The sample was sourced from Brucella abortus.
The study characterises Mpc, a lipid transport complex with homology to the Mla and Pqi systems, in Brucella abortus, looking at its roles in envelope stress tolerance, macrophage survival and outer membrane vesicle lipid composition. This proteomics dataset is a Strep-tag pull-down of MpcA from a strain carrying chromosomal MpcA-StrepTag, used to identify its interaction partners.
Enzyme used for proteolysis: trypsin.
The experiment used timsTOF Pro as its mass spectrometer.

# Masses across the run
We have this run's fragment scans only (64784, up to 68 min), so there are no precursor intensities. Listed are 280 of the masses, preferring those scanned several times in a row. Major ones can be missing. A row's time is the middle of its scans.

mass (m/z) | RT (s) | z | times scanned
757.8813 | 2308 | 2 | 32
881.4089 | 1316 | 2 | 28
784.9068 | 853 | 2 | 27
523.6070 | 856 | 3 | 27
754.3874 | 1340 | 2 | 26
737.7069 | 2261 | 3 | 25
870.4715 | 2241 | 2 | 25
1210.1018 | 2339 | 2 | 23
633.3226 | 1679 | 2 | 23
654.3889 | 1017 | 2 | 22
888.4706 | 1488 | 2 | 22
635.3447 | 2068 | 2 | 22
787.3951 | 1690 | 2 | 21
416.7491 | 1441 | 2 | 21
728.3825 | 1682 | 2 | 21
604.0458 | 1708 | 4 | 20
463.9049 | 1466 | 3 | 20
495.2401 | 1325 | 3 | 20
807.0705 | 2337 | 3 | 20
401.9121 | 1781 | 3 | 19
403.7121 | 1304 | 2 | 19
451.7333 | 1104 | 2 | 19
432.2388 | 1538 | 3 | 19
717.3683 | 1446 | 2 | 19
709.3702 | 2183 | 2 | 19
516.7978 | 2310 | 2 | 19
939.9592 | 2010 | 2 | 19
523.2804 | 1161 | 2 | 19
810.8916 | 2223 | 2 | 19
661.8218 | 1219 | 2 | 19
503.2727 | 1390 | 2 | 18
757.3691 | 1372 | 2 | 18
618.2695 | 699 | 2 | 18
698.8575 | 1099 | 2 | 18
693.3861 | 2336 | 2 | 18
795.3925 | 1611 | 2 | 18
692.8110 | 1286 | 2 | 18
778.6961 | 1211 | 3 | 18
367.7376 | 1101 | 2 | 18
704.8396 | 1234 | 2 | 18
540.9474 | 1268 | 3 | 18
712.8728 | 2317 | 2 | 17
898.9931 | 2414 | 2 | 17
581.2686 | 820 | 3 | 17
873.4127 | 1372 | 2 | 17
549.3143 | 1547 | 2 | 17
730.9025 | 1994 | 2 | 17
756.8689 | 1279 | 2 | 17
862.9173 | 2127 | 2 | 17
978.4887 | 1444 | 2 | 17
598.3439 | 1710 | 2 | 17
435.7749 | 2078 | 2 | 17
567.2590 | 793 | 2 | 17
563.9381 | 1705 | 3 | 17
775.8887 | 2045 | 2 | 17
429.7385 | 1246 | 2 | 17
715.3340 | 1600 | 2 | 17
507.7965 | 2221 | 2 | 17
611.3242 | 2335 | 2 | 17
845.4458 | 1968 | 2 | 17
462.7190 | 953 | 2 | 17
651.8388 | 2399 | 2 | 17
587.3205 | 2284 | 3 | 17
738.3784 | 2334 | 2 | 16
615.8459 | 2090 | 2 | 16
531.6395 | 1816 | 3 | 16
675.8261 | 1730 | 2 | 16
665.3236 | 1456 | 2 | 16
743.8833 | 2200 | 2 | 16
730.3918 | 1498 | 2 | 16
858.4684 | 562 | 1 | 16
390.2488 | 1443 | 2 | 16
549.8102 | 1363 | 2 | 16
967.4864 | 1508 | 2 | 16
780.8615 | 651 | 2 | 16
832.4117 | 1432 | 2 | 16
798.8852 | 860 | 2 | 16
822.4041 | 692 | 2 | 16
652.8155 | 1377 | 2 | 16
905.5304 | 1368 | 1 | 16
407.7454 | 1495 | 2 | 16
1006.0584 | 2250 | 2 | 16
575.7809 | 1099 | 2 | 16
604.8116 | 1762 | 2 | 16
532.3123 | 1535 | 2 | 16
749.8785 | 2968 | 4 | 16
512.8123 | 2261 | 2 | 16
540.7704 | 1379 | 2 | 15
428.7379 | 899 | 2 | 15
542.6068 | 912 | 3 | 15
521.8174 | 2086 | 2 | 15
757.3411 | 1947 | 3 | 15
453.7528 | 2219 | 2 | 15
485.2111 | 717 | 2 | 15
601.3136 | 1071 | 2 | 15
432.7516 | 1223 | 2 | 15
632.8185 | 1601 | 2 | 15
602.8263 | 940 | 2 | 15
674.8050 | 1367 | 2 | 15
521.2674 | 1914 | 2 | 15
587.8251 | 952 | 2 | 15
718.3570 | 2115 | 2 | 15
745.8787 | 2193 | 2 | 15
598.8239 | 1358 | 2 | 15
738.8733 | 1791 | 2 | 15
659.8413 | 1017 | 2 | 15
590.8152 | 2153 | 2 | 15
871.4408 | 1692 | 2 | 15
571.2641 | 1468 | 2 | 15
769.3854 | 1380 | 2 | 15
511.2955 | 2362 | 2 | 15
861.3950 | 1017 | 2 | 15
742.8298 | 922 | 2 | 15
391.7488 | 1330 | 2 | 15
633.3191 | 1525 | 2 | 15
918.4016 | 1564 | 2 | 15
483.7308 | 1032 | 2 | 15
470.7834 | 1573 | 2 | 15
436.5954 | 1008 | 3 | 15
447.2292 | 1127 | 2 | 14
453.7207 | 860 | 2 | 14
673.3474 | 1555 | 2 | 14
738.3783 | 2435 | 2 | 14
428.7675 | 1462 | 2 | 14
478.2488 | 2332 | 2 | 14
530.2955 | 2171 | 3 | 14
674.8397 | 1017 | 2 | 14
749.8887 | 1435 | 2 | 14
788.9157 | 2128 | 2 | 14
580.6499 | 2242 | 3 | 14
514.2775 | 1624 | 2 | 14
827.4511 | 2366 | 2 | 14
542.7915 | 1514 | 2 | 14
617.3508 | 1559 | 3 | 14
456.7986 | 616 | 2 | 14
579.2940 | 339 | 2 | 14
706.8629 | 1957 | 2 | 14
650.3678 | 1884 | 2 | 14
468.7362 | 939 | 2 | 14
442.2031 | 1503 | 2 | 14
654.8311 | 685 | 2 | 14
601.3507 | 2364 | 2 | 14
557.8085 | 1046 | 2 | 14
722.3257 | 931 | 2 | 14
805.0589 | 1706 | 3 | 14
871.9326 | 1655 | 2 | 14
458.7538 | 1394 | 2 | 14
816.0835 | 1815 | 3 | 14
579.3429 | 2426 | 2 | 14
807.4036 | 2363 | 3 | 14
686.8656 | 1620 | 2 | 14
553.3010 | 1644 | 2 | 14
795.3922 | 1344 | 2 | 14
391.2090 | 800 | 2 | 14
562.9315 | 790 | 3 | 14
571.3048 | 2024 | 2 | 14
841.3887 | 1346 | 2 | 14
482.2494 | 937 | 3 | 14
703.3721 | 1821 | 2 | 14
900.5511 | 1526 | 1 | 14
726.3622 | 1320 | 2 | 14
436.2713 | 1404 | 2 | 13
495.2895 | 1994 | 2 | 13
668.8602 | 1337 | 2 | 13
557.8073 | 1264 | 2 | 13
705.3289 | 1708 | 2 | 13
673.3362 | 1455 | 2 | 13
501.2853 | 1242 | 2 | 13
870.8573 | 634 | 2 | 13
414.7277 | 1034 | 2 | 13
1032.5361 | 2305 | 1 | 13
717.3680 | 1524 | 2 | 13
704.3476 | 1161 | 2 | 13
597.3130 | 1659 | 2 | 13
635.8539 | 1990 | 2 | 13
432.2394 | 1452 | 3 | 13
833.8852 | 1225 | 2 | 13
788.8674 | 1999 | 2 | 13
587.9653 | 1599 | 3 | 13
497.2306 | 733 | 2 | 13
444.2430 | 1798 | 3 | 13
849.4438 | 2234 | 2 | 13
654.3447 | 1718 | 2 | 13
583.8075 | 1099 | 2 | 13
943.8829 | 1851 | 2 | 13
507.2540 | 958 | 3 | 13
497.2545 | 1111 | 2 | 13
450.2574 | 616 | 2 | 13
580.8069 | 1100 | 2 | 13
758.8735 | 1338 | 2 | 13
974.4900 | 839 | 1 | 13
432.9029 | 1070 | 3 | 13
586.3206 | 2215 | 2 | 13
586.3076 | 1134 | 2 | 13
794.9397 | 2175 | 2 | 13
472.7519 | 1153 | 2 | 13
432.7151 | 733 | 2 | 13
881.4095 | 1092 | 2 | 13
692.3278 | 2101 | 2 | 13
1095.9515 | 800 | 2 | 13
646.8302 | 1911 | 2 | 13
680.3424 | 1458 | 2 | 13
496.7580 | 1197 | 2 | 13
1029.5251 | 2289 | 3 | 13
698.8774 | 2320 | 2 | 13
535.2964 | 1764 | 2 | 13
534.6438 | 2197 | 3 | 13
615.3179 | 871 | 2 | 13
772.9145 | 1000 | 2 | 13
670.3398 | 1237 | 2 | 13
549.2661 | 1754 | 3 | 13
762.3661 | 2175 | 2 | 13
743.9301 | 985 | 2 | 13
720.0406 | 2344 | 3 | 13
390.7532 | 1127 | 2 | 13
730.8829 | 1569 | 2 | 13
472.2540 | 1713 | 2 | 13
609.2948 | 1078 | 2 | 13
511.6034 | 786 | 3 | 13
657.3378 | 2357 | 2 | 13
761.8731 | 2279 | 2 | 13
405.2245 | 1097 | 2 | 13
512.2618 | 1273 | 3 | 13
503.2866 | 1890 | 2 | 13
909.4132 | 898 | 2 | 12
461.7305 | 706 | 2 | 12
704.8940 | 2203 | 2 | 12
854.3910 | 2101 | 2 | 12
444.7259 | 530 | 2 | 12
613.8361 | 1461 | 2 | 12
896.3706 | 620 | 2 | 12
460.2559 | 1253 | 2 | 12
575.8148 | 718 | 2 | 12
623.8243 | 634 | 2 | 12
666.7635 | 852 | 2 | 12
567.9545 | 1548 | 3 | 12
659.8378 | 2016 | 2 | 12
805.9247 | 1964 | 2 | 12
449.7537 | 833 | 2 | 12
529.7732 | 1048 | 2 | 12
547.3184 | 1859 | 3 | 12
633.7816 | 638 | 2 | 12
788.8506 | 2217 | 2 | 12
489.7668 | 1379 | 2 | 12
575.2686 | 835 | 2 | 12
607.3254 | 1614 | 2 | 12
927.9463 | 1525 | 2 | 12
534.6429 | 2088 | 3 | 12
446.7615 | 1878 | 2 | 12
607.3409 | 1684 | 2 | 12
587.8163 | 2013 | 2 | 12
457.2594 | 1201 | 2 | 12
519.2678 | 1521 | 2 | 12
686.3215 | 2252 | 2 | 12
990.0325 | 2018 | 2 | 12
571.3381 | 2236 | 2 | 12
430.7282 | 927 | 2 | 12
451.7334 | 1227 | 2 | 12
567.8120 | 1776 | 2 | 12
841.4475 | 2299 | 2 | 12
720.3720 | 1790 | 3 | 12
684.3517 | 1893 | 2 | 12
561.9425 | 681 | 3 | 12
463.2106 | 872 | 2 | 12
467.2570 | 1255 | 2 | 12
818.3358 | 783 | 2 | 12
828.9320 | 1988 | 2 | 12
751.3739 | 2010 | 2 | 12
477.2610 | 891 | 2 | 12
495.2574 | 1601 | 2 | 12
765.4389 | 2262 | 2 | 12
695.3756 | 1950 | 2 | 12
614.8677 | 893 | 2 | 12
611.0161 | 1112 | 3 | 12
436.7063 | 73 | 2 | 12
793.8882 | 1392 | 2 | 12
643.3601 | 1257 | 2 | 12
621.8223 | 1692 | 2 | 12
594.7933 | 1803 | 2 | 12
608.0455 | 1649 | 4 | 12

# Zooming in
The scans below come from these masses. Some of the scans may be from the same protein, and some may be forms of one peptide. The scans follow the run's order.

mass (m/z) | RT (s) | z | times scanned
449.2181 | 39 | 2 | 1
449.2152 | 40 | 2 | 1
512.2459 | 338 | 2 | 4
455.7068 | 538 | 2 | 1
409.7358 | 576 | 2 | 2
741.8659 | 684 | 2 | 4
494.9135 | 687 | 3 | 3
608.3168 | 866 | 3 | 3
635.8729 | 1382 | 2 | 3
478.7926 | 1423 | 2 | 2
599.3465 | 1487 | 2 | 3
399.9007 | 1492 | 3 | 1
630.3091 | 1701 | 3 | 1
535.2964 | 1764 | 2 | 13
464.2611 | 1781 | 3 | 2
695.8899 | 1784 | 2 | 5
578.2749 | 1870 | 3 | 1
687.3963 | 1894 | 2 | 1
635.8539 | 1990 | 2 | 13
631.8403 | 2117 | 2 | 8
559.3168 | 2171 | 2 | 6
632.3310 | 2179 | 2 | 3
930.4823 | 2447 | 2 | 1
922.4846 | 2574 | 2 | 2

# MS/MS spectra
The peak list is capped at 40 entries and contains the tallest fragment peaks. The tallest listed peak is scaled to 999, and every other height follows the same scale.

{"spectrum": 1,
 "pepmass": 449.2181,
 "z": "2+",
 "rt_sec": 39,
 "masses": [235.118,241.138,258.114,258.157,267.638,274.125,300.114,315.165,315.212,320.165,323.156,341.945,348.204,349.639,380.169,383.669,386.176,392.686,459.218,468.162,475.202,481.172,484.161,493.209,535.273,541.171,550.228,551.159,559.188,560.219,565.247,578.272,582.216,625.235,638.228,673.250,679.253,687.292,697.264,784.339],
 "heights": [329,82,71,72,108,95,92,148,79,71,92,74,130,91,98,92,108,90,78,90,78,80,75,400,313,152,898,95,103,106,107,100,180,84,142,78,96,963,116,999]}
Fragment annotation: 493.209 -> y4, 550.228 -> y5, 687.292 -> y6, 784.339 -> y7, 348.204 -> b3, 565.247 -> b5, 315.165 -> y3-H2O, 475.202 -> y4-H2O, 383.669 -> y7-H2O++, 274.125 -> b5-H2O++, 235.118 -> int. PH, 484.161 -> int. HGC(+57.02)E
Candidate: IPHGC(+57.02)EGK (very strong)
From: YncI copper-binding domain-containing protein (BruAb1_0054, Q57FW2)

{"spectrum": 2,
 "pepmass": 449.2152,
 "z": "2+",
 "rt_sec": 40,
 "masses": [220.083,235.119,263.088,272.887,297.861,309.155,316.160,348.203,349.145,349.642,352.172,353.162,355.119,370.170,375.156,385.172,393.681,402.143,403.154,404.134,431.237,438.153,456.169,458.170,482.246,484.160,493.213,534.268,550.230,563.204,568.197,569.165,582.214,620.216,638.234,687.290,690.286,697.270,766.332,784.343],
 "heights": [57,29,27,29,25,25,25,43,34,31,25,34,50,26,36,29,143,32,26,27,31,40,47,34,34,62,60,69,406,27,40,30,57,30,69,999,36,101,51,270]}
Same precursor as scan 1 and at about the same time. Shared peaks include that scan's b3, y4, y5, y6 and y7.
Fragment annotation: 493.213 -> y4, 550.230 -> y5, 687.290 -> y6, 784.343 -> y7, 348.203 -> b3, 766.332 -> y7-H2O, 235.119 -> int. PH, 355.119 -> int. HGC(+57.02), 484.160 -> int. HGC(+57.02)E, 638.234 -> int. PHGC(+57.02)EG
Candidate: IPHGC(+57.02)EGK (very strong)
From: YncI copper-binding domain-containing protein (BruAb1_0054, Q57FW2)

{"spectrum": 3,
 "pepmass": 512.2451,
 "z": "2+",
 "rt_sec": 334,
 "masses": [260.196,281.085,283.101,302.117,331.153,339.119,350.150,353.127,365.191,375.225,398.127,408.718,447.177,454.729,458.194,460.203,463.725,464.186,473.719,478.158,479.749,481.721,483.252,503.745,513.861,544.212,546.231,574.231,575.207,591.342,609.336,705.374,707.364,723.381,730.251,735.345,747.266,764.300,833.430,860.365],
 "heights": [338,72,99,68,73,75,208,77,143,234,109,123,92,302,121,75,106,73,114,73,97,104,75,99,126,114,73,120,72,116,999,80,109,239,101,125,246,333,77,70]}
Fragment annotation: 260.196 -> y2, 375.225 -> y3, 609.336 -> y5, 723.381 -> y6, 454.729 -> y8++, 764.300 -> b7, 705.374 -> y6-H2O, 833.430 -> y7-H2O, 283.101 -> b3-H2O, 398.127 -> b4-NH3, 747.266 -> b7-NH3, 860.365 -> b8-NH3
Candidate: DGQNPHDLK (very strong)
From: YncI copper-binding domain-containing protein (BruAb1_0054, Q57FW2)

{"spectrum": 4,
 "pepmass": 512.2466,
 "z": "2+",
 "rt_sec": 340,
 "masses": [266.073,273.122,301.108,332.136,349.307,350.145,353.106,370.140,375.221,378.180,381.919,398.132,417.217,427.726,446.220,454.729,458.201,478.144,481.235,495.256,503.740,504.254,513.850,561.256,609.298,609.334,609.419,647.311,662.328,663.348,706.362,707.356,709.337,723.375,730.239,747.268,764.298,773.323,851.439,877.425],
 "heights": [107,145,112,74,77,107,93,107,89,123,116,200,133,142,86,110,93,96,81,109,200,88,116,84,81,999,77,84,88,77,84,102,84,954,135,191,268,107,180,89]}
The same precursor as scan 3 and at about the same time. Recurring here: that scan's b7, y3, y5, y6 and y8++.
Fragment annotation: 375.221 -> y3, 609.334 -> y5, 723.375 -> y6, 851.439 -> y7, 454.729 -> y8++, 764.298 -> b7, 495.256 -> y4-NH3, 706.362 -> y6-NH3, 417.217 -> y7-H2O++, 446.220 -> y8-NH3++, 398.132 -> b4-NH3, 747.268 -> b7-NH3, 273.122 -> a3, 503.740 -> precursor-NH3++, 350.145 -> int. PHD
Candidate: DGQNPHDLK (very strong)
From: YncI copper-binding domain-containing protein (BruAb1_0054, Q57FW2)

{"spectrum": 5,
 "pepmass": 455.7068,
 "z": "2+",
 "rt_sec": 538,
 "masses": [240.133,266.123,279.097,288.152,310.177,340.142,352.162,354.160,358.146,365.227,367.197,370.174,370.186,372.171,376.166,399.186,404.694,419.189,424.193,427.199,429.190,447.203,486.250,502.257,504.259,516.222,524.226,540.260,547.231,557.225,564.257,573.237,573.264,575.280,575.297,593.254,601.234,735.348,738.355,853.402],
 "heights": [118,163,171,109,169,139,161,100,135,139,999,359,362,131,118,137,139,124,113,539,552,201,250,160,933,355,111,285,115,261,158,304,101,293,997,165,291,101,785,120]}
Fragment annotation: 310.177 -> y2, 367.197 -> y3, 504.259 -> y4, 575.297 -> y5, 288.152 -> y5++, 738.355 -> y6, 427.199 -> y7++, 601.234 -> b6, 486.250 -> y4-H2O, 279.097 -> int. DY, 372.171 -> int. YAH, 429.190 -> int. YAHG
Candidate: GDYAHGYK (very strong)
From: YncI copper-binding domain-containing protein (BruAb1_0054, Q57FW2)

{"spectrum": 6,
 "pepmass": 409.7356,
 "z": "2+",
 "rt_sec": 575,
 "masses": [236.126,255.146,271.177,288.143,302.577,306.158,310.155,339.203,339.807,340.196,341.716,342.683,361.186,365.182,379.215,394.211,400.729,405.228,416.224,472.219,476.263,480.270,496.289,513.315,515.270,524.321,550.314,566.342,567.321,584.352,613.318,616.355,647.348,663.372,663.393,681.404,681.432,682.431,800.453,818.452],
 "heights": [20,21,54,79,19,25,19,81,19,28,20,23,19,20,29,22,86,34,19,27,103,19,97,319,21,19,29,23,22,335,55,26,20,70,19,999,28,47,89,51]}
Fragment annotation: 513.315 -> y4, 584.352 -> y5, 681.404 -> y6, 306.158 -> b3, 271.177 -> y2-NH3, 496.289 -> y4-NH3, 567.321 -> y5-NH3, 288.143 -> b3-H2O, 400.729 -> precursor-H2O++, 339.203 -> int. PQL, 394.211 -> int. PAPQ
Candidate: HPAPQLR (very strong)
From: YncI copper-binding domain-containing protein (BruAb1_0054, Q57FW2)

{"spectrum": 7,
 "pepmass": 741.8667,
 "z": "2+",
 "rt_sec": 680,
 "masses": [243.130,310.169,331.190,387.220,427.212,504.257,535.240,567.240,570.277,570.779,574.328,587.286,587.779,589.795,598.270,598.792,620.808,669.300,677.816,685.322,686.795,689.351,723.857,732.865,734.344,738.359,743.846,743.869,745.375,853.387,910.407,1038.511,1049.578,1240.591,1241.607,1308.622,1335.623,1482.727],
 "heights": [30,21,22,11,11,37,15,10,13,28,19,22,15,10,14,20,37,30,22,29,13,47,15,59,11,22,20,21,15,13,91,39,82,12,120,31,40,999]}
Fragment annotation: 504.257 -> y4, 738.359 -> y6, 853.387 -> y7, 910.407 -> y8, 1038.511 -> y9, 570.277 -> y10++, 1240.591 -> y11, 620.808 -> y11++, 685.322 -> y12++, 243.130 -> b2, 745.375 -> b7, 587.286 -> b11++, 427.212 -> b4-H2O, 732.865 -> precursor-H2O++, 1482.727 -> precursor
Candidate: IETTKGDYAHGYK (very strong)
From: YncI copper-binding domain-containing protein (BruAb1_0054, Q57FW2)

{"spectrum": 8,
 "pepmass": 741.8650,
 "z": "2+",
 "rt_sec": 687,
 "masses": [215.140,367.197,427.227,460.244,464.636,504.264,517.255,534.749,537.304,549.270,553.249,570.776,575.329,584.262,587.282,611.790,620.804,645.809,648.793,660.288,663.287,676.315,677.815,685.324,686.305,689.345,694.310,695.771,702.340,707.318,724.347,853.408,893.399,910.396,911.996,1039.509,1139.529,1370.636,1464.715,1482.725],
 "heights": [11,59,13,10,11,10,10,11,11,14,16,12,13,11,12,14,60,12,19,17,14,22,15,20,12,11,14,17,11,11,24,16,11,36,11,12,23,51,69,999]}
The same precursor as scan 7 and at about the same time. Shared peaks include scan 7's b11++, y4, y8, y11++ and y12++.
Fragment annotation: 367.197 -> y3, 504.264 -> y4, 910.396 -> y8, 1139.529 -> y10, 620.804 -> y11++, 685.324 -> y12++, 587.282 -> b11++, 611.790 -> y11-H2O++, 676.315 -> y12-H2O++, 660.288 -> b12-NH3++, 215.140 -> a2, 1482.725 -> precursor
Candidate: IETTKGDYAHGYK (very strong)
From: YncI copper-binding domain-containing protein (BruAb1_0054, Q57FW2)

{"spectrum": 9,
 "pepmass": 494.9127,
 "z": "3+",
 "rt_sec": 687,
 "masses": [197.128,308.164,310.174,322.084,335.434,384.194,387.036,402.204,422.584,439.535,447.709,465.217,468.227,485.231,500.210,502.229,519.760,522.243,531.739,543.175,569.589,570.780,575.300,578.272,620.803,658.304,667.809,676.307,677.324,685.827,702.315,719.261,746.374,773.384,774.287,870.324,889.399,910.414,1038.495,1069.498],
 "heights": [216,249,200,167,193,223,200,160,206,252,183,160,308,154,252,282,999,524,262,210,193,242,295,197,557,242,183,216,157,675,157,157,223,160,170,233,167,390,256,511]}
The same neutral mass as scan 7, in a different charge state and at about the same time. Recurring here: that scan's y8, y9 and y11++.
Fragment annotation: 310.174 -> y2, 575.300 -> y5, 910.414 -> y8, 1038.495 -> y9, 519.760 -> y9++, 620.803 -> y11++, 676.307 -> y12-H2O++, 578.272 -> b11-H2O++, 402.204 -> int. TKGD
Candidate: IETTKGDYAHGYK (strong)
From: YncI copper-binding domain-containing protein (BruAb1_0054, Q57FW2)

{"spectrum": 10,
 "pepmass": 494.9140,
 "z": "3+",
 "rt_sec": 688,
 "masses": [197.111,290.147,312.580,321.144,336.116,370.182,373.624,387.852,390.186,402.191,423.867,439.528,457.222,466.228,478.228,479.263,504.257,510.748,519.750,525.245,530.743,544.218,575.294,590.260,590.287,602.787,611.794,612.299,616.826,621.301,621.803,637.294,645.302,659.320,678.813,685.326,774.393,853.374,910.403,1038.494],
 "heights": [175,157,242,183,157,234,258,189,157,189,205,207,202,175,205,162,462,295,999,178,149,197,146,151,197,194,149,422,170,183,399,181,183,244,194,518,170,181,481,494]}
Same neutral mass as scan 7, at another charge and at about the same time. Shared peaks include that scan's y4, y7, y8, y9 and y12++.
Fragment annotation: 504.257 -> y4, 575.294 -> y5, 853.374 -> y7, 910.403 -> y8, 1038.494 -> y9, 519.750 -> y9++, 685.326 -> y12++, 510.748 -> y9-H2O++, 611.794 -> y11-H2O++, 612.299 -> y11-NH3++, 336.116 -> int. GDY
Candidate: IETTKGDYAHGYK (very strong)
From: YncI copper-binding domain-containing protein (BruAb1_0054, Q57FW2)

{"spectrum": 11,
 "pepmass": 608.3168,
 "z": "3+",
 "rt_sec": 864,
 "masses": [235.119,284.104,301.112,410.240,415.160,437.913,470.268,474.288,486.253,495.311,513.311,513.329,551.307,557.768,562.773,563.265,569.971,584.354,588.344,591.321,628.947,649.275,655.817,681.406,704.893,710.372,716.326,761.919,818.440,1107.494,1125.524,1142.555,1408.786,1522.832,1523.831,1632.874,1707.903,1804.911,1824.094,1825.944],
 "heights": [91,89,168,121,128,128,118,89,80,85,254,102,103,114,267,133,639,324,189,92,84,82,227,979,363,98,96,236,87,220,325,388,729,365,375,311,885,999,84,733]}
Against scan 6, the neutral mass is about 1004.47 Da heavier. Shared peaks include scan 6's y4, y5 and y6.
Fragment annotation: 513.311 -> y4, 584.354 -> y5, 681.406 -> y6, 1408.786 -> y12, 704.893 -> y12++, 1522.832 -> y13, 761.919 -> y13++, 1707.903 -> y15, 569.971 -> y15+++, 301.112 -> b3, 415.160 -> b4, 649.275 -> b6, 1142.555 -> b10, 655.817 -> b12++, 1632.874 -> y14-H2O, 1125.524 -> b10-NH3, 562.773 -> b10-H2O++, 563.265 -> b10-NH3++, 235.119 -> int. PH, 410.240 -> int. APQL, 1523.831 -> y13 isotope
Candidate: DGQNPHDLKHPAPQLR (strong)
From: YncI copper-binding domain-containing protein (BruAb1_0054, Q57FW2)

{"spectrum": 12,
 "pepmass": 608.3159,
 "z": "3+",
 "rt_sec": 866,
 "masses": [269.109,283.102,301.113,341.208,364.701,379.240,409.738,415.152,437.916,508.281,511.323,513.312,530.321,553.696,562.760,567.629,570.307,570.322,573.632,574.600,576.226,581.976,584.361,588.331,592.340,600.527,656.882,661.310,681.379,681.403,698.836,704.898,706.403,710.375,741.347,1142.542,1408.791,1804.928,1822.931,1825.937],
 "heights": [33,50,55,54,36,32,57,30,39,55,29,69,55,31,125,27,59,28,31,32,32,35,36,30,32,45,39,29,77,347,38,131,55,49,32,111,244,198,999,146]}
The same precursor as scan 11 and at about the same time. Shared peaks include scan 11's b3, b4, b10, y4, y5, y6, y12 and y12++.
Fragment annotation: 513.312 -> y4, 584.361 -> y5, 681.403 -> y6, 341.208 -> y6++, 409.738 -> y7++, 530.321 -> y9++, 1408.791 -> y12, 704.898 -> y12++, 508.281 -> y13+++, 301.113 -> b3, 415.152 -> b4, 1142.542 -> b10, 283.102 -> b3-H2O, 562.760 -> b10-H2O++, 1822.931 -> precursor
Candidate: DGQNPHDLKHPAPQLR (strong)
From: YncI copper-binding domain-containing protein (BruAb1_0054, Q57FW2)

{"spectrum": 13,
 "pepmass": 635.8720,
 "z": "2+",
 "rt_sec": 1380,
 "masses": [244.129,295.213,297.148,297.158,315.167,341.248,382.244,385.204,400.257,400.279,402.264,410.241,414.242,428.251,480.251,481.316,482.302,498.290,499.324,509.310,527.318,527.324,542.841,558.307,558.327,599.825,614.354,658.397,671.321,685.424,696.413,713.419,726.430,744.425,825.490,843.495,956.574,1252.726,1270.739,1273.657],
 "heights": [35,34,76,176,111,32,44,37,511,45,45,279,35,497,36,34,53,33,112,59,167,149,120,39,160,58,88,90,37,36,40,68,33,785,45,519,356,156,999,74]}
Fragment annotation: 400.257 -> y4, 558.327 -> y6, 744.425 -> y8, 843.495 -> y9, 956.574 -> y10, 542.841 -> y11++, 315.167 -> b3, 428.251 -> b4, 527.318 -> b5, 614.354 -> b6, 713.419 -> b7, 382.244 -> y4-H2O, 825.490 -> y9-H2O, 297.158 -> b3-H2O, 410.241 -> b4-H2O, 509.310 -> b5-H2O, 499.324 -> a5, 685.424 -> a7, 1270.739 -> precursor, 244.129 -> int. DK
Candidate: ADKLVSVSAPGVK (very strong)
From: YncI copper-binding domain-containing protein (BruAb1_0054, Q57FW2)

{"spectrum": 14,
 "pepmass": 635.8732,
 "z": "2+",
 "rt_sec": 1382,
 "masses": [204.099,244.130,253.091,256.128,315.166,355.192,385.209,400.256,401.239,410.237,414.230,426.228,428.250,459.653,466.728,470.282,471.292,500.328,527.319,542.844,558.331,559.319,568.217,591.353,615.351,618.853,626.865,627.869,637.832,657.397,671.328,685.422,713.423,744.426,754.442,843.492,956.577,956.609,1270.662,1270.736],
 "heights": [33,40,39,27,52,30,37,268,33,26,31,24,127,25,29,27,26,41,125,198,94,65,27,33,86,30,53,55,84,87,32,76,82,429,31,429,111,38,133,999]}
The same precursor as scan 13 and at about the same time. The peaks in common include that scan's b4, b5, b7, y4, y8, y9, y10 and y11++.
Fragment annotation: 400.256 -> y4, 471.292 -> y5, 657.397 -> y7, 744.426 -> y8, 843.492 -> y9, 956.577 -> y10, 542.844 -> y11++, 315.166 -> b3, 428.250 -> b4, 527.319 -> b5, 713.423 -> b7, 470.282 -> y10-NH3++, 591.353 -> y12-H2O++, 410.237 -> b4-H2O, 685.422 -> a7, 626.865 -> precursor-H2O++, 1270.736 -> precursor, 244.130 -> int. DK, 256.128 -> int. SAP
Candidate: ADKLVSVSAPGVK (very strong)
From: YncI copper-binding domain-containing protein (BruAb1_0054, Q57FW2)

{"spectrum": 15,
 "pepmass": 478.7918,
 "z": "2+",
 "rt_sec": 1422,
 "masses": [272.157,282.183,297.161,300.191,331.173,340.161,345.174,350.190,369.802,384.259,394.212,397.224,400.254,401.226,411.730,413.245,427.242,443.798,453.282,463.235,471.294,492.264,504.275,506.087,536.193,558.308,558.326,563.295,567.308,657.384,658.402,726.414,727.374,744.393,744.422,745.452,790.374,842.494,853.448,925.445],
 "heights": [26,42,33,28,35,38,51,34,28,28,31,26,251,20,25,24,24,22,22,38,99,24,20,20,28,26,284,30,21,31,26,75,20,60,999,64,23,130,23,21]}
Against scan 13, this peptide measures about 314.16 Da lighter. The peaks in common include that scan's y4, y6 and y8. Moved by the same mass: scan 13's b6 to 300.191 (b3 here).
Fragment annotation: 400.254 -> y4, 471.294 -> y5, 558.326 -> y6, 657.384 -> y7, 744.422 -> y8, 300.191 -> b3, 726.414 -> y8-H2O, 413.245 -> y9-H2O++, 282.183 -> b3-H2O, 345.174 -> int. SVSA
Candidate: LVSVSAPGVK (very strong)
From: YncI copper-binding domain-containing protein (BruAb1_0054, Q57FW2)

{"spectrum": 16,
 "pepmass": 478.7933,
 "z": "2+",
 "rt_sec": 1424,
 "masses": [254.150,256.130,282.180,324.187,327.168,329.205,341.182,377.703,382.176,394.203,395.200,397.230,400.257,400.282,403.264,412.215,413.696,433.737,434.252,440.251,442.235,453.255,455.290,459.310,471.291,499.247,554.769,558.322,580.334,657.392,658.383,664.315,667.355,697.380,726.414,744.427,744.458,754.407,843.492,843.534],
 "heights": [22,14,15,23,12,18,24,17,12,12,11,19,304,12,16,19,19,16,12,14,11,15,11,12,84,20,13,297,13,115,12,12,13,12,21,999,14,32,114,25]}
Same precursor as scan 15 and at about the same time. The peaks in common include that scan's y4, y5, y6, y7 and y8.
Fragment annotation: 400.257 -> y4, 471.291 -> y5, 558.322 -> y6, 657.392 -> y7, 329.205 -> y7++, 744.427 -> y8, 843.492 -> y9, 726.414 -> y8-H2O, 282.180 -> b3-H2O, 254.150 -> int. PGV, 256.130 -> int. SAP
Candidate: LVSVSAPGVK (very strong)
From: YncI copper-binding domain-containing protein (BruAb1_0054, Q57FW2)

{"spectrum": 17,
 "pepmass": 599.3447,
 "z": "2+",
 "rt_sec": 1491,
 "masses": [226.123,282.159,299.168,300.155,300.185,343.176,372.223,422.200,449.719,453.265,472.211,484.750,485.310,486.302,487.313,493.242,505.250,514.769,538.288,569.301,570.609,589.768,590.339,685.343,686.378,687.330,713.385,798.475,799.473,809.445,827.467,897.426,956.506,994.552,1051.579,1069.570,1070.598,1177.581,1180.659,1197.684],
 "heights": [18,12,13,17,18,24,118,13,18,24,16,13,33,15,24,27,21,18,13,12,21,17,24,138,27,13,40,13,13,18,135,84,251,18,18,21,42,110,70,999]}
Fragment annotation: 372.223 -> y4, 485.310 -> y5, 827.467 -> y9, 956.506 -> y10, 1069.570 -> y11, 713.385 -> b7, 994.552 -> b10, 1051.579 -> b11, 809.445 -> b8-NH3, 453.265 -> b9-H2O++, 590.339 -> precursor-H2O++, 1197.684 -> precursor, 300.155 -> int. LEG
Candidate: KLEGGLDLPAGK (very strong)
From: YncI copper-binding domain-containing protein (BruAb1_0054, Q57FW2)

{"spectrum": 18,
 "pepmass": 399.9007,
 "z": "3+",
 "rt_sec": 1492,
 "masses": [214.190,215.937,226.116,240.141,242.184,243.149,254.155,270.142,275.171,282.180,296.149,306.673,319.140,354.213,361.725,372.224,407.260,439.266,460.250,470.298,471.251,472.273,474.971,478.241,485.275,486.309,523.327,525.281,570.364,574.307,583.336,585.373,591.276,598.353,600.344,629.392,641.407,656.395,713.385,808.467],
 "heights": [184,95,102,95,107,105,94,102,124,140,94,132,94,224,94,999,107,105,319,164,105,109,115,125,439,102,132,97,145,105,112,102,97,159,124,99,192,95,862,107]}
Fragment annotation: 275.171 -> y3, 372.224 -> y4, 600.344 -> y6, 242.184 -> b2, 485.275 -> b5, 598.353 -> b6, 713.385 -> b7, 354.213 -> y4-H2O, 808.467 -> b8-H2O, 214.190 -> a2, 570.364 -> a6, 226.116 -> int. PAG, 282.180 -> int. LPA
Candidate: KLEGGLDLPAGK (very strong)
From: YncI copper-binding domain-containing protein (BruAb1_0054, Q57FW2)

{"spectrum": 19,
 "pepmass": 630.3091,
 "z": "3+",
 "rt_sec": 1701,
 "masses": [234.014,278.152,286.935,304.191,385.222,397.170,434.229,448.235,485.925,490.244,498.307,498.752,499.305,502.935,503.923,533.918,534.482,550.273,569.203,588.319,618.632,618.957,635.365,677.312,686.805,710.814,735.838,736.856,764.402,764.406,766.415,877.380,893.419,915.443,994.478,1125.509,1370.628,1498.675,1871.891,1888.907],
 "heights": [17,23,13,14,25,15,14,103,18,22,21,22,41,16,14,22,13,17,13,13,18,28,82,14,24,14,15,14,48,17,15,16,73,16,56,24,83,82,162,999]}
Fragment annotation: 278.152 -> y2, 893.419 -> y7, 994.478 -> y8, 1125.509 -> y9, 385.222 -> b3, 498.307 -> b4, 635.365 -> b5, 764.406 -> b6, 448.235 -> b7++, 498.752 -> b8++, 1370.628 -> b11, 1498.675 -> b12, 490.244 -> b8-NH3++, 677.312 -> b11-NH3++, 1888.907 -> precursor
Candidate: RVEIHEMTMQDQIMK (very strong)
From: YncI copper-binding domain-containing protein (BruAb1_0054, Q57FW2)

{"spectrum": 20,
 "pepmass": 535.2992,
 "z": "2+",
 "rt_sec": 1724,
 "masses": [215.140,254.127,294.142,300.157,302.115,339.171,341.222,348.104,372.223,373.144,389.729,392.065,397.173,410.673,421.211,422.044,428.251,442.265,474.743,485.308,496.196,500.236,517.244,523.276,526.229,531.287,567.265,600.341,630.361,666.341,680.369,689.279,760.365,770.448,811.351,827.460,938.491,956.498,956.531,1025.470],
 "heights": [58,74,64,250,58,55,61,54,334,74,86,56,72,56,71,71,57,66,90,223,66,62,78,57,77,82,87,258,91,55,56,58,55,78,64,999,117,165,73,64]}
Compared with scan 17, this peptide measures about 128.09 Da lighter. Recurring here: that scan's y4, y5, y9 and y10.
Fragment annotation: 372.223 -> y4, 485.308 -> y5, 600.341 -> y6, 770.448 -> y8, 827.460 -> y9, 956.498 -> y10, 300.157 -> b3, 938.491 -> y10-H2O, 339.171 -> b4-H2O, 680.369 -> b7-H2O, 215.140 -> a2
Candidate: LEGGLDLPAGK (very strong)
From: YncI copper-binding domain-containing protein (BruAb1_0054, Q57FW2)

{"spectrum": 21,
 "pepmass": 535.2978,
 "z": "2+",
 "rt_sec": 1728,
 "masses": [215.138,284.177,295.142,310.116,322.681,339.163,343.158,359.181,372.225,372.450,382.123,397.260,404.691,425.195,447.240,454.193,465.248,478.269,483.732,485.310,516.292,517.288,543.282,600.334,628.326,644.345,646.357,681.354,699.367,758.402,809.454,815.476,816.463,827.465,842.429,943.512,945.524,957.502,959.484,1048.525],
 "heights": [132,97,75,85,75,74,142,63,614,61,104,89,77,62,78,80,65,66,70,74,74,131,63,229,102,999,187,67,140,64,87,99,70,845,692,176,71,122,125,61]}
The same precursor as scan 20 and at about the same time. The peaks in common include scan 20's y4, y5, y6 and y9.
Fragment annotation: 372.225 -> y4, 485.310 -> y5, 600.334 -> y6, 827.465 -> y9, 809.454 -> y9-H2O, 339.163 -> b4-H2O, 215.138 -> a2
Candidate: LEGGLDLPAGK (strong)
From: YncI copper-binding domain-containing protein (BruAb1_0054, Q57FW2)

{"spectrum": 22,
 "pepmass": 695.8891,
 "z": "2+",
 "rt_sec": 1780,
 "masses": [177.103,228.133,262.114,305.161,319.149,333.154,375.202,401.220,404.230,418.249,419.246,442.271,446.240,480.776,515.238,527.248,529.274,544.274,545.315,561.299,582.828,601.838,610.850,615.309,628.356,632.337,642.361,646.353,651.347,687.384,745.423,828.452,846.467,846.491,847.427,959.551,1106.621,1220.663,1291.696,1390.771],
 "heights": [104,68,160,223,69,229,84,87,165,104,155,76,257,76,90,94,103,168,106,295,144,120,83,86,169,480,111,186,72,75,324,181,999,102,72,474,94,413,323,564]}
Fragment annotation: 561.299 -> y5, 632.337 -> y6, 745.423 -> y7, 846.467 -> y8, 959.551 -> y9, 1106.621 -> y10, 1220.663 -> y12, 1291.696 -> y13, 228.133 -> b3, 646.353 -> b7, 544.274 -> y5-NH3, 615.309 -> y6-NH3, 828.452 -> y8-H2O, 1390.771 -> precursor, 333.154 -> int. AGGF, 375.202 -> int. GGFL
Candidate: VAGGFLTIANDGKK (very strong)
From: YncI copper-binding domain-containing protein (BruAb1_0054, Q57FW2)

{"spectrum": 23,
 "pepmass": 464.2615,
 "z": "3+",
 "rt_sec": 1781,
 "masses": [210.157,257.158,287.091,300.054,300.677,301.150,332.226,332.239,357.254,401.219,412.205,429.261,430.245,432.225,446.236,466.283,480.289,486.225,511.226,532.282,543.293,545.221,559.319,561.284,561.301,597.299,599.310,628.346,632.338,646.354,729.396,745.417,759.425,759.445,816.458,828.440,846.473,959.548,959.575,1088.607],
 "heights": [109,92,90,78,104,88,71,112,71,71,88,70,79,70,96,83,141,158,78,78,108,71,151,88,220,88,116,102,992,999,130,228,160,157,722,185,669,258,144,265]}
The same neutral mass as scan 22, at another charge and at about the same time. Recurring here: that scan's b7, y5, y6, y7, y8 and y9.
Fragment annotation: 332.226 -> y3, 561.301 -> y5, 632.338 -> y6, 745.417 -> y7, 846.473 -> y8, 959.548 -> y9, 480.289 -> y9++, 432.225 -> b5, 646.354 -> b7, 759.445 -> b8, 543.293 -> y5-H2O, 1088.607 -> y10-H2O, 628.346 -> b7-H2O, 301.150 -> int. DGK
Candidate: VAGGFLTIANDGKK (strong)
From: YncI copper-binding domain-containing protein (BruAb1_0054, Q57FW2)

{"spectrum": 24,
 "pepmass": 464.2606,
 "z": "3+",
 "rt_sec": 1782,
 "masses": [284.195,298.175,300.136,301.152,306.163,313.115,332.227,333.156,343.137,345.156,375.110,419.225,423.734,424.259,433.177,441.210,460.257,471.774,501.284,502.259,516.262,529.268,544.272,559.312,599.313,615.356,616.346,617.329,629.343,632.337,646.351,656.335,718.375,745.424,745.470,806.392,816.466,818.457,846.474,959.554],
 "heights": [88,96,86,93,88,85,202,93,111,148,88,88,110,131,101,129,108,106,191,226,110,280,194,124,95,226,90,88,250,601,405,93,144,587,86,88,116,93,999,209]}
The same precursor as scan 23 and at about the same time. Shared peaks include scan 23's b7, y3, y6, y7, y8 and y9.
Fragment annotation: 332.227 -> y3, 632.337 -> y6, 745.424 -> y7, 846.474 -> y8, 423.734 -> y8++, 959.554 -> y9, 646.351 -> b7, 544.272 -> y5-NH3, 471.774 -> y9-NH3++, 301.152 -> int. DGK, 333.156 -> int. AGGF
Candidate: VAGGFLTIANDGKK (strong)
From: YncI copper-binding domain-containing protein (BruAb1_0054, Q57FW2)

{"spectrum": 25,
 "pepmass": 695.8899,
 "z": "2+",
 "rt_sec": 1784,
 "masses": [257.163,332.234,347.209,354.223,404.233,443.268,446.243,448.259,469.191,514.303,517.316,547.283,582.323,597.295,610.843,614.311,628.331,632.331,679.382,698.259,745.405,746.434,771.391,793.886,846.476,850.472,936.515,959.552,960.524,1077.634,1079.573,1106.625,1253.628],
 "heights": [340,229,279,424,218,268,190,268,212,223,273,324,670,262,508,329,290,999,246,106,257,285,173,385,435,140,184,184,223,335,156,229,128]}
Same precursor as scan 22 and at about the same time. The peaks in common include scan 22's y6, y8, y9 and y10.
Fragment annotation: 332.234 -> y3, 632.331 -> y6, 846.476 -> y8, 959.552 -> y9, 1106.625 -> y10, 582.323 -> y11++, 610.843 -> y12++, 614.311 -> b13-NH3++
Candidate: VAGGFLTIANDGKK (very strong)
From: YncI copper-binding domain-containing protein (BruAb1_0054, Q57FW2)

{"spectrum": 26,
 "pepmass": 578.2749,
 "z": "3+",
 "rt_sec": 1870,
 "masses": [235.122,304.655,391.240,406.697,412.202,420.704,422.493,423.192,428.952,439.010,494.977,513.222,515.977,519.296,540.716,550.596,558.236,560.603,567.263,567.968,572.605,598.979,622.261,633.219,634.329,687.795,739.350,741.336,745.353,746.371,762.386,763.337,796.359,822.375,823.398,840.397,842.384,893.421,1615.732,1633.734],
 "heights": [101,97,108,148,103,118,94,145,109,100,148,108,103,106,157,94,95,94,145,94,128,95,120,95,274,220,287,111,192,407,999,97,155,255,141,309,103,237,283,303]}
Fragment annotation: 391.240 -> y3, 519.296 -> y4, 634.329 -> y5, 762.386 -> y6, 893.421 -> y7, 1633.734 -> y13, 304.655 -> b5++, 739.350 -> b6, 840.397 -> b7, 420.704 -> b7++, 745.353 -> y6-NH3, 687.795 -> y11-NH3++, 1615.732 -> y13-H2O, 822.375 -> b7-H2O, 572.605 -> precursor-NH3+++
Candidate: VEIHEMTMQDQIMK (very strong)
From: YncI copper-binding domain-containing protein (BruAb1_0054, Q57FW2)

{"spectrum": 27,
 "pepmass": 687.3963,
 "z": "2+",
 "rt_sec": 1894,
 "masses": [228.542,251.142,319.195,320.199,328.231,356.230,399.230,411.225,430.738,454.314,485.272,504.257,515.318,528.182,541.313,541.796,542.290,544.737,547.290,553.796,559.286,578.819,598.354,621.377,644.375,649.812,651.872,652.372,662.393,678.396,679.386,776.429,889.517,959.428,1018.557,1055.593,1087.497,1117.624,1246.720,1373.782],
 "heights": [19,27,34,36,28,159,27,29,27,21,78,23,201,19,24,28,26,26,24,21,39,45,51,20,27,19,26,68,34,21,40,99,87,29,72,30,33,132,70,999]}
Fragment annotation: 319.195 -> y3, 515.318 -> y5, 662.393 -> y6, 776.429 -> y7, 889.517 -> y8, 1018.557 -> y9, 1117.624 -> y10, 651.872 -> y12++, 356.230 -> b4, 485.272 -> b5, 598.354 -> b6, 1055.593 -> b10, 578.819 -> b11++, 644.375 -> y6-H2O, 328.231 -> a4, 678.396 -> precursor-H2O++, 1373.782 -> precursor
Candidate: AGKVEINFPVTAK (very strong)
From: YncI copper-binding domain-containing protein (BruAb1_0054, Q57FW2)

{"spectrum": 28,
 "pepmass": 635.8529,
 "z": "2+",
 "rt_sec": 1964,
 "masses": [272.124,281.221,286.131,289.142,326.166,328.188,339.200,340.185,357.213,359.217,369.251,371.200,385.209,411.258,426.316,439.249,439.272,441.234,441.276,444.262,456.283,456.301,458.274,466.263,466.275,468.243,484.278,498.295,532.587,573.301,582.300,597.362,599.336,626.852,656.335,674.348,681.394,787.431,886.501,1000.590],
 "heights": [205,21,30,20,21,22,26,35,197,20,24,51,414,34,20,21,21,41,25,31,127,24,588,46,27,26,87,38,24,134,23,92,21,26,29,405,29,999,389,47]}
Fragment annotation: 458.274 -> y4, 573.301 -> y5, 674.348 -> y6, 787.431 -> y7, 886.501 -> y8, 272.124 -> b3, 385.209 -> b4, 484.278 -> b5, 597.362 -> b6, 656.335 -> y6-H2O, 466.263 -> b5-H2O, 357.213 -> a4, 456.283 -> a5, 626.852 -> precursor-H2O++, 328.188 -> int. DLV
Candidate: VGDLVITDPSVR (very strong)
From: YncI copper-binding domain-containing protein (BruAb1_0054, Q57FW2)

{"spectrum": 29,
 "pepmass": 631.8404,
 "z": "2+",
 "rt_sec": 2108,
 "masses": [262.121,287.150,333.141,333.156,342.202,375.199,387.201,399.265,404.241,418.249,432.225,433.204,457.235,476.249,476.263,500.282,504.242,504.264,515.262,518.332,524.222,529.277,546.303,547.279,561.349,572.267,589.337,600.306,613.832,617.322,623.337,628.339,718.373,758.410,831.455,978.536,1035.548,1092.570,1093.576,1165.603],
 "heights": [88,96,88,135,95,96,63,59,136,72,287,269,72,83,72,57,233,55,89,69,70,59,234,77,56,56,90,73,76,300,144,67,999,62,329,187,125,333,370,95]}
Relative to scan 24, this peptide measures about 128.09 Da lighter. Moved by the same mass: scan 24's y6 to 504.242 (y5 here), y7 to 617.322 (y6 here), y8 to 718.373 (y7 here), y9 to 831.455 (y8 here).
Fragment annotation: 433.204 -> y4, 504.242 -> y5, 617.322 -> y6, 718.373 -> y7, 831.455 -> y8, 978.536 -> y9, 1035.548 -> y10, 1092.570 -> y11, 432.225 -> b5, 600.306 -> y6-NH3, 628.339 -> b7-H2O, 262.121 -> int. GGF, 333.156 -> int. AGGF, 1093.576 -> y11 isotope
Candidate: VAGGFLTIANDGK (very strong)
From: YncI copper-binding domain-containing protein (BruAb1_0054, Q57FW2)

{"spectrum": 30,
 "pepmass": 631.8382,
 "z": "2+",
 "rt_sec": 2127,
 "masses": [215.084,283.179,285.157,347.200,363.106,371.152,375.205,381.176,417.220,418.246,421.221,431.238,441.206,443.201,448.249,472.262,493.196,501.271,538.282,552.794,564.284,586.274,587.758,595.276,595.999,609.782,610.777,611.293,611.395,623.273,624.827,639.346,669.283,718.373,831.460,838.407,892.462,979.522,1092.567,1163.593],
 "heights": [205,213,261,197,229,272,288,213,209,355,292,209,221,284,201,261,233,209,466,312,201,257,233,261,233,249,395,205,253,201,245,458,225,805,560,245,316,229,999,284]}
Same precursor as scan 29 and at about the same time. The peaks in common include that scan's y7, y8 and y11.
Fragment annotation: 718.373 -> y7, 831.460 -> y8, 1092.567 -> y11, 1163.593 -> y12, 285.157 -> b4, 538.282 -> y11-NH3++, 375.205 -> int. GGFL
Candidate: VAGGFLTIANDGK (strong)
From: YncI copper-binding domain-containing protein (BruAb1_0054, Q57FW2)

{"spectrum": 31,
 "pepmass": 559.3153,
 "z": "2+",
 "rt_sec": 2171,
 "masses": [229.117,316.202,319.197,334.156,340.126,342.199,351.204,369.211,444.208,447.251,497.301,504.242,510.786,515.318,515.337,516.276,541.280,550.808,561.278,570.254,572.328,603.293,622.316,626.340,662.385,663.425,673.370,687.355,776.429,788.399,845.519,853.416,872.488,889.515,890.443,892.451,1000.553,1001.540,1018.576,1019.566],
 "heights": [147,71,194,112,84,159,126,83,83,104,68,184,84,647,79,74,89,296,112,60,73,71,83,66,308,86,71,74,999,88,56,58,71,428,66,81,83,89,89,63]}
Compared with scan 27, the neutral mass is about 256.16 Da lighter. The peaks in common include scan 27's y3, y5, y6, y7 and y8. Moved by the same mass: that scan's b5 to 229.117 (b2 here), b6 to 342.199 (b3 here).
Fragment annotation: 319.197 -> y3, 515.318 -> y5, 662.385 -> y6, 776.429 -> y7, 889.515 -> y8, 229.117 -> b2, 342.199 -> b3, 497.301 -> y5-H2O, 872.488 -> y8-NH3, 1000.553 -> y9-H2O, 1001.540 -> y9-NH3, 550.808 -> precursor-NH3++, 369.211 -> int. PVTA, 504.242 -> int. EINF
Candidate: VEINFPVTAK (very strong)
From: YncI copper-binding domain-containing protein (BruAb1_0054, Q57FW2)

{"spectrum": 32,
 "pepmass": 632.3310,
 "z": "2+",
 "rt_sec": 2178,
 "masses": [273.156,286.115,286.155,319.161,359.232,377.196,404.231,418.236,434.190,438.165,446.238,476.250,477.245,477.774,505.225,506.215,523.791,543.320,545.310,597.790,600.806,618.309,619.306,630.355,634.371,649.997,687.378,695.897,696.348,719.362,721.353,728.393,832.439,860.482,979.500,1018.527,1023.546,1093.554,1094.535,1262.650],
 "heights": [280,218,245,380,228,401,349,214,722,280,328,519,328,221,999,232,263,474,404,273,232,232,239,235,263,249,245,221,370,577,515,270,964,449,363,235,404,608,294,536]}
Relative to scan 29, this peptide measures about 0.98 Da heavier. Moved by the same mass: scan 29's y4 to 434.190, y5 to 505.225, y6 to 618.309, y7 to 719.362, y8 to 832.439.
Fragment annotation: 319.161 -> y3, 434.190 -> y4, 505.225 -> y5, 618.309 -> y6, 719.362 -> y7, 832.439 -> y8, 979.500 -> y9, 1093.554 -> y11, 545.310 -> b6, 1018.527 -> y10-H2O
Candidate: VAGGFLTIAN(+0.98)DGK (very strong)
From: YncI copper-binding domain-containing protein (BruAb1_0054, Q57FW2)

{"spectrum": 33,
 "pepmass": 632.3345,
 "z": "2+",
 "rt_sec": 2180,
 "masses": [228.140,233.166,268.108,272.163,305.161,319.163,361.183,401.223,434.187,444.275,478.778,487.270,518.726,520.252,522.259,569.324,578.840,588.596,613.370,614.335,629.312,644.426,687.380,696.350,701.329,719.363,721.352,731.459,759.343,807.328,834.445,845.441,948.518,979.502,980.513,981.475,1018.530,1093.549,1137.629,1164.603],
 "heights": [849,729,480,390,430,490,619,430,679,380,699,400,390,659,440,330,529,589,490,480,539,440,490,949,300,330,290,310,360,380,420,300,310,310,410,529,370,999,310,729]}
Same precursor as scan 32 and at about the same time. Recurring here: scan 32's y3, y4, y7, y9 and y11.
Fragment annotation: 319.163 -> y3, 434.187 -> y4, 719.363 -> y7, 979.502 -> y9, 1093.549 -> y11, 1164.603 -> y12, 1018.530 -> y10-H2O
Candidate: VAGGFLTIAN(+0.98)DGK (very strong)
From: YncI copper-binding domain-containing protein (BruAb1_0054, Q57FW2)

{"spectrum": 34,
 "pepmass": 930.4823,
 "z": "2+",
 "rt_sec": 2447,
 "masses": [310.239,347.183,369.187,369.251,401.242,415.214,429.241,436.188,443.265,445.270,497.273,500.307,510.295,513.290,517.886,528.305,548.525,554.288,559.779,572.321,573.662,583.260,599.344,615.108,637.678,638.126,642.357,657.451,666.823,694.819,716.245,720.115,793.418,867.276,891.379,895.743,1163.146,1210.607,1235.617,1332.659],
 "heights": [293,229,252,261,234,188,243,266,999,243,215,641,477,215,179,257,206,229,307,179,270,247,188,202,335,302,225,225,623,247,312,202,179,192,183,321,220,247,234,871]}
Fragment annotation: 443.265 -> y4, 642.357 -> y6, 1235.617 -> y11, 1332.659 -> y12, 666.823 -> y12++, 415.214 -> b4, 528.305 -> b5, 554.288 -> y5-NH3, 510.295 -> b5-H2O, 793.418 -> b8-H2O, 500.307 -> a5
Candidate: VTVDLPEGFIM(+15.99)AQPQAK (strong)
From: YncI copper-binding domain-containing protein (BruAb1_0054, Q57FW2)

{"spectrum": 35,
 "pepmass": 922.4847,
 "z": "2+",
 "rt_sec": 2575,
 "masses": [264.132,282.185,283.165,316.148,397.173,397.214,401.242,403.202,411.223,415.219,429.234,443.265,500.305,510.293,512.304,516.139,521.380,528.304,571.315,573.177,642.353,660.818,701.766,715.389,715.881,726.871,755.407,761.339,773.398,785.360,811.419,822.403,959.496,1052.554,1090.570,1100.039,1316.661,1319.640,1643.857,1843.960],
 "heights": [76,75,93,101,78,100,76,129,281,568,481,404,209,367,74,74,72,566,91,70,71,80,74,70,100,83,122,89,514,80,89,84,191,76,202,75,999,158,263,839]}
Against scan 34, this peptide measures about 16.00 Da lighter. The peaks in common include scan 34's b4, b5, y4 and y6. Moved by the same mass: that scan's y12 to 1316.661.
Fragment annotation: 443.265 -> y4, 571.315 -> y5, 642.353 -> y6, 773.398 -> y7, 1090.570 -> y10, 1316.661 -> y12, 715.389 -> y13++, 1643.857 -> y15, 415.219 -> b4, 528.304 -> b5, 811.419 -> b8, 282.185 -> b3-H2O, 397.214 -> b4-H2O, 510.293 -> b5-H2O, 500.305 -> a5, 1843.960 -> precursor, 316.148 -> int. TVD, 429.234 -> int. TVDL
Candidate: VTVDLPEGFIMAQPQAK (very strong)
From: YncI copper-binding domain-containing protein (BruAb1_0054, Q57FW2)

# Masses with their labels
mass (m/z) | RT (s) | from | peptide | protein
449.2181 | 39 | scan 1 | IPHGC(+57.02)EGK | YncI copper-binding domain-containing protein (Q57FW2)
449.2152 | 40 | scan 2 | IPHGC(+57.02)EGK | YncI copper-binding domain-containing protein (Q57FW2)
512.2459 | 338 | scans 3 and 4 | DGQNPHDLK | YncI copper-binding domain-containing protein (Q57FW2)
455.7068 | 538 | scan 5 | GDYAHGYK | YncI copper-binding domain-containing protein (Q57FW2)
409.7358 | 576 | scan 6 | HPAPQLR | YncI copper-binding domain-containing protein (Q57FW2)
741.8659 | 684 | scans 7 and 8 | IETTKGDYAHGYK | YncI copper-binding domain-containing protein (Q57FW2)
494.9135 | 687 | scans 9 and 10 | IETTKGDYAHGYK | YncI copper-binding domain-containing protein (Q57FW2)
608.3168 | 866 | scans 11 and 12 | DGQNPHDLKHPAPQLR | YncI copper-binding domain-containing protein (Q57FW2)
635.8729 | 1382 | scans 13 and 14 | ADKLVSVSAPGVK | YncI copper-binding domain-containing protein (Q57FW2)
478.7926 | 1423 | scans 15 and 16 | LVSVSAPGVK | YncI copper-binding domain-containing protein (Q57FW2)
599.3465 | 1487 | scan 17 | KLEGGLDLPAGK | YncI copper-binding domain-containing protein (Q57FW2)
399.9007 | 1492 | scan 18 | KLEGGLDLPAGK | YncI copper-binding domain-containing protein (Q57FW2)
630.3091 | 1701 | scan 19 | RVEIHEMTMQDQIMK | YncI copper-binding domain-containing protein (Q57FW2)
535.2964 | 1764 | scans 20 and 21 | LEGGLDLPAGK | YncI copper-binding domain-containing protein (Q57FW2)
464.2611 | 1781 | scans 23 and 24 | VAGGFLTIANDGKK | YncI copper-binding domain-containing protein (Q57FW2)
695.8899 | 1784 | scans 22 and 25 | VAGGFLTIANDGKK | YncI copper-binding domain-containing protein (Q57FW2)
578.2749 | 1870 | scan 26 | VEIHEMTMQDQIMK | YncI copper-binding domain-containing protein (Q57FW2)
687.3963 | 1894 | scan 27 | AGKVEINFPVTAK | YncI copper-binding domain-containing protein (Q57FW2)
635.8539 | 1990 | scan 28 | VGDLVITDPSVR | YncI copper-binding domain-containing protein (Q57FW2)
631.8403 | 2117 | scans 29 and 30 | VAGGFLTIANDGK | YncI copper-binding domain-containing protein (Q57FW2)
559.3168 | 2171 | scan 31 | VEINFPVTAK | YncI copper-binding domain-containing protein (Q57FW2)
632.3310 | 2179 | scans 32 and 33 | VAGGFLTIAN(+0.98)DGK | YncI copper-binding domain-containing protein (Q57FW2)
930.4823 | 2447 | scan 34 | VTVDLPEGFIM(+15.99)AQPQAK | YncI copper-binding domain-containing protein (Q57FW2)
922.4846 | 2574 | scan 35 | VTVDLPEGFIMAQPQAK | YncI copper-binding domain-containing protein (Q57FW2)

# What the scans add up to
- Scans 1, 2, 3, 4, 5, 6, 7, 8, 9, 10, 11, 12, 13, 14, 15, 16, 17, 18, 19, 20, 21, 22, 23, 24, 25, 26, 27, 28, 29, 30, 31, 32, 33, 34 and 35: 18 peptides of YncI copper-binding domain-containing protein (BruAb1_0054, Q57FW2). These scans cover residues 46-53, 58-74, 79-91, 156-171, 200-211, 219-260, 263-274 and 309-321 of its 334 residues.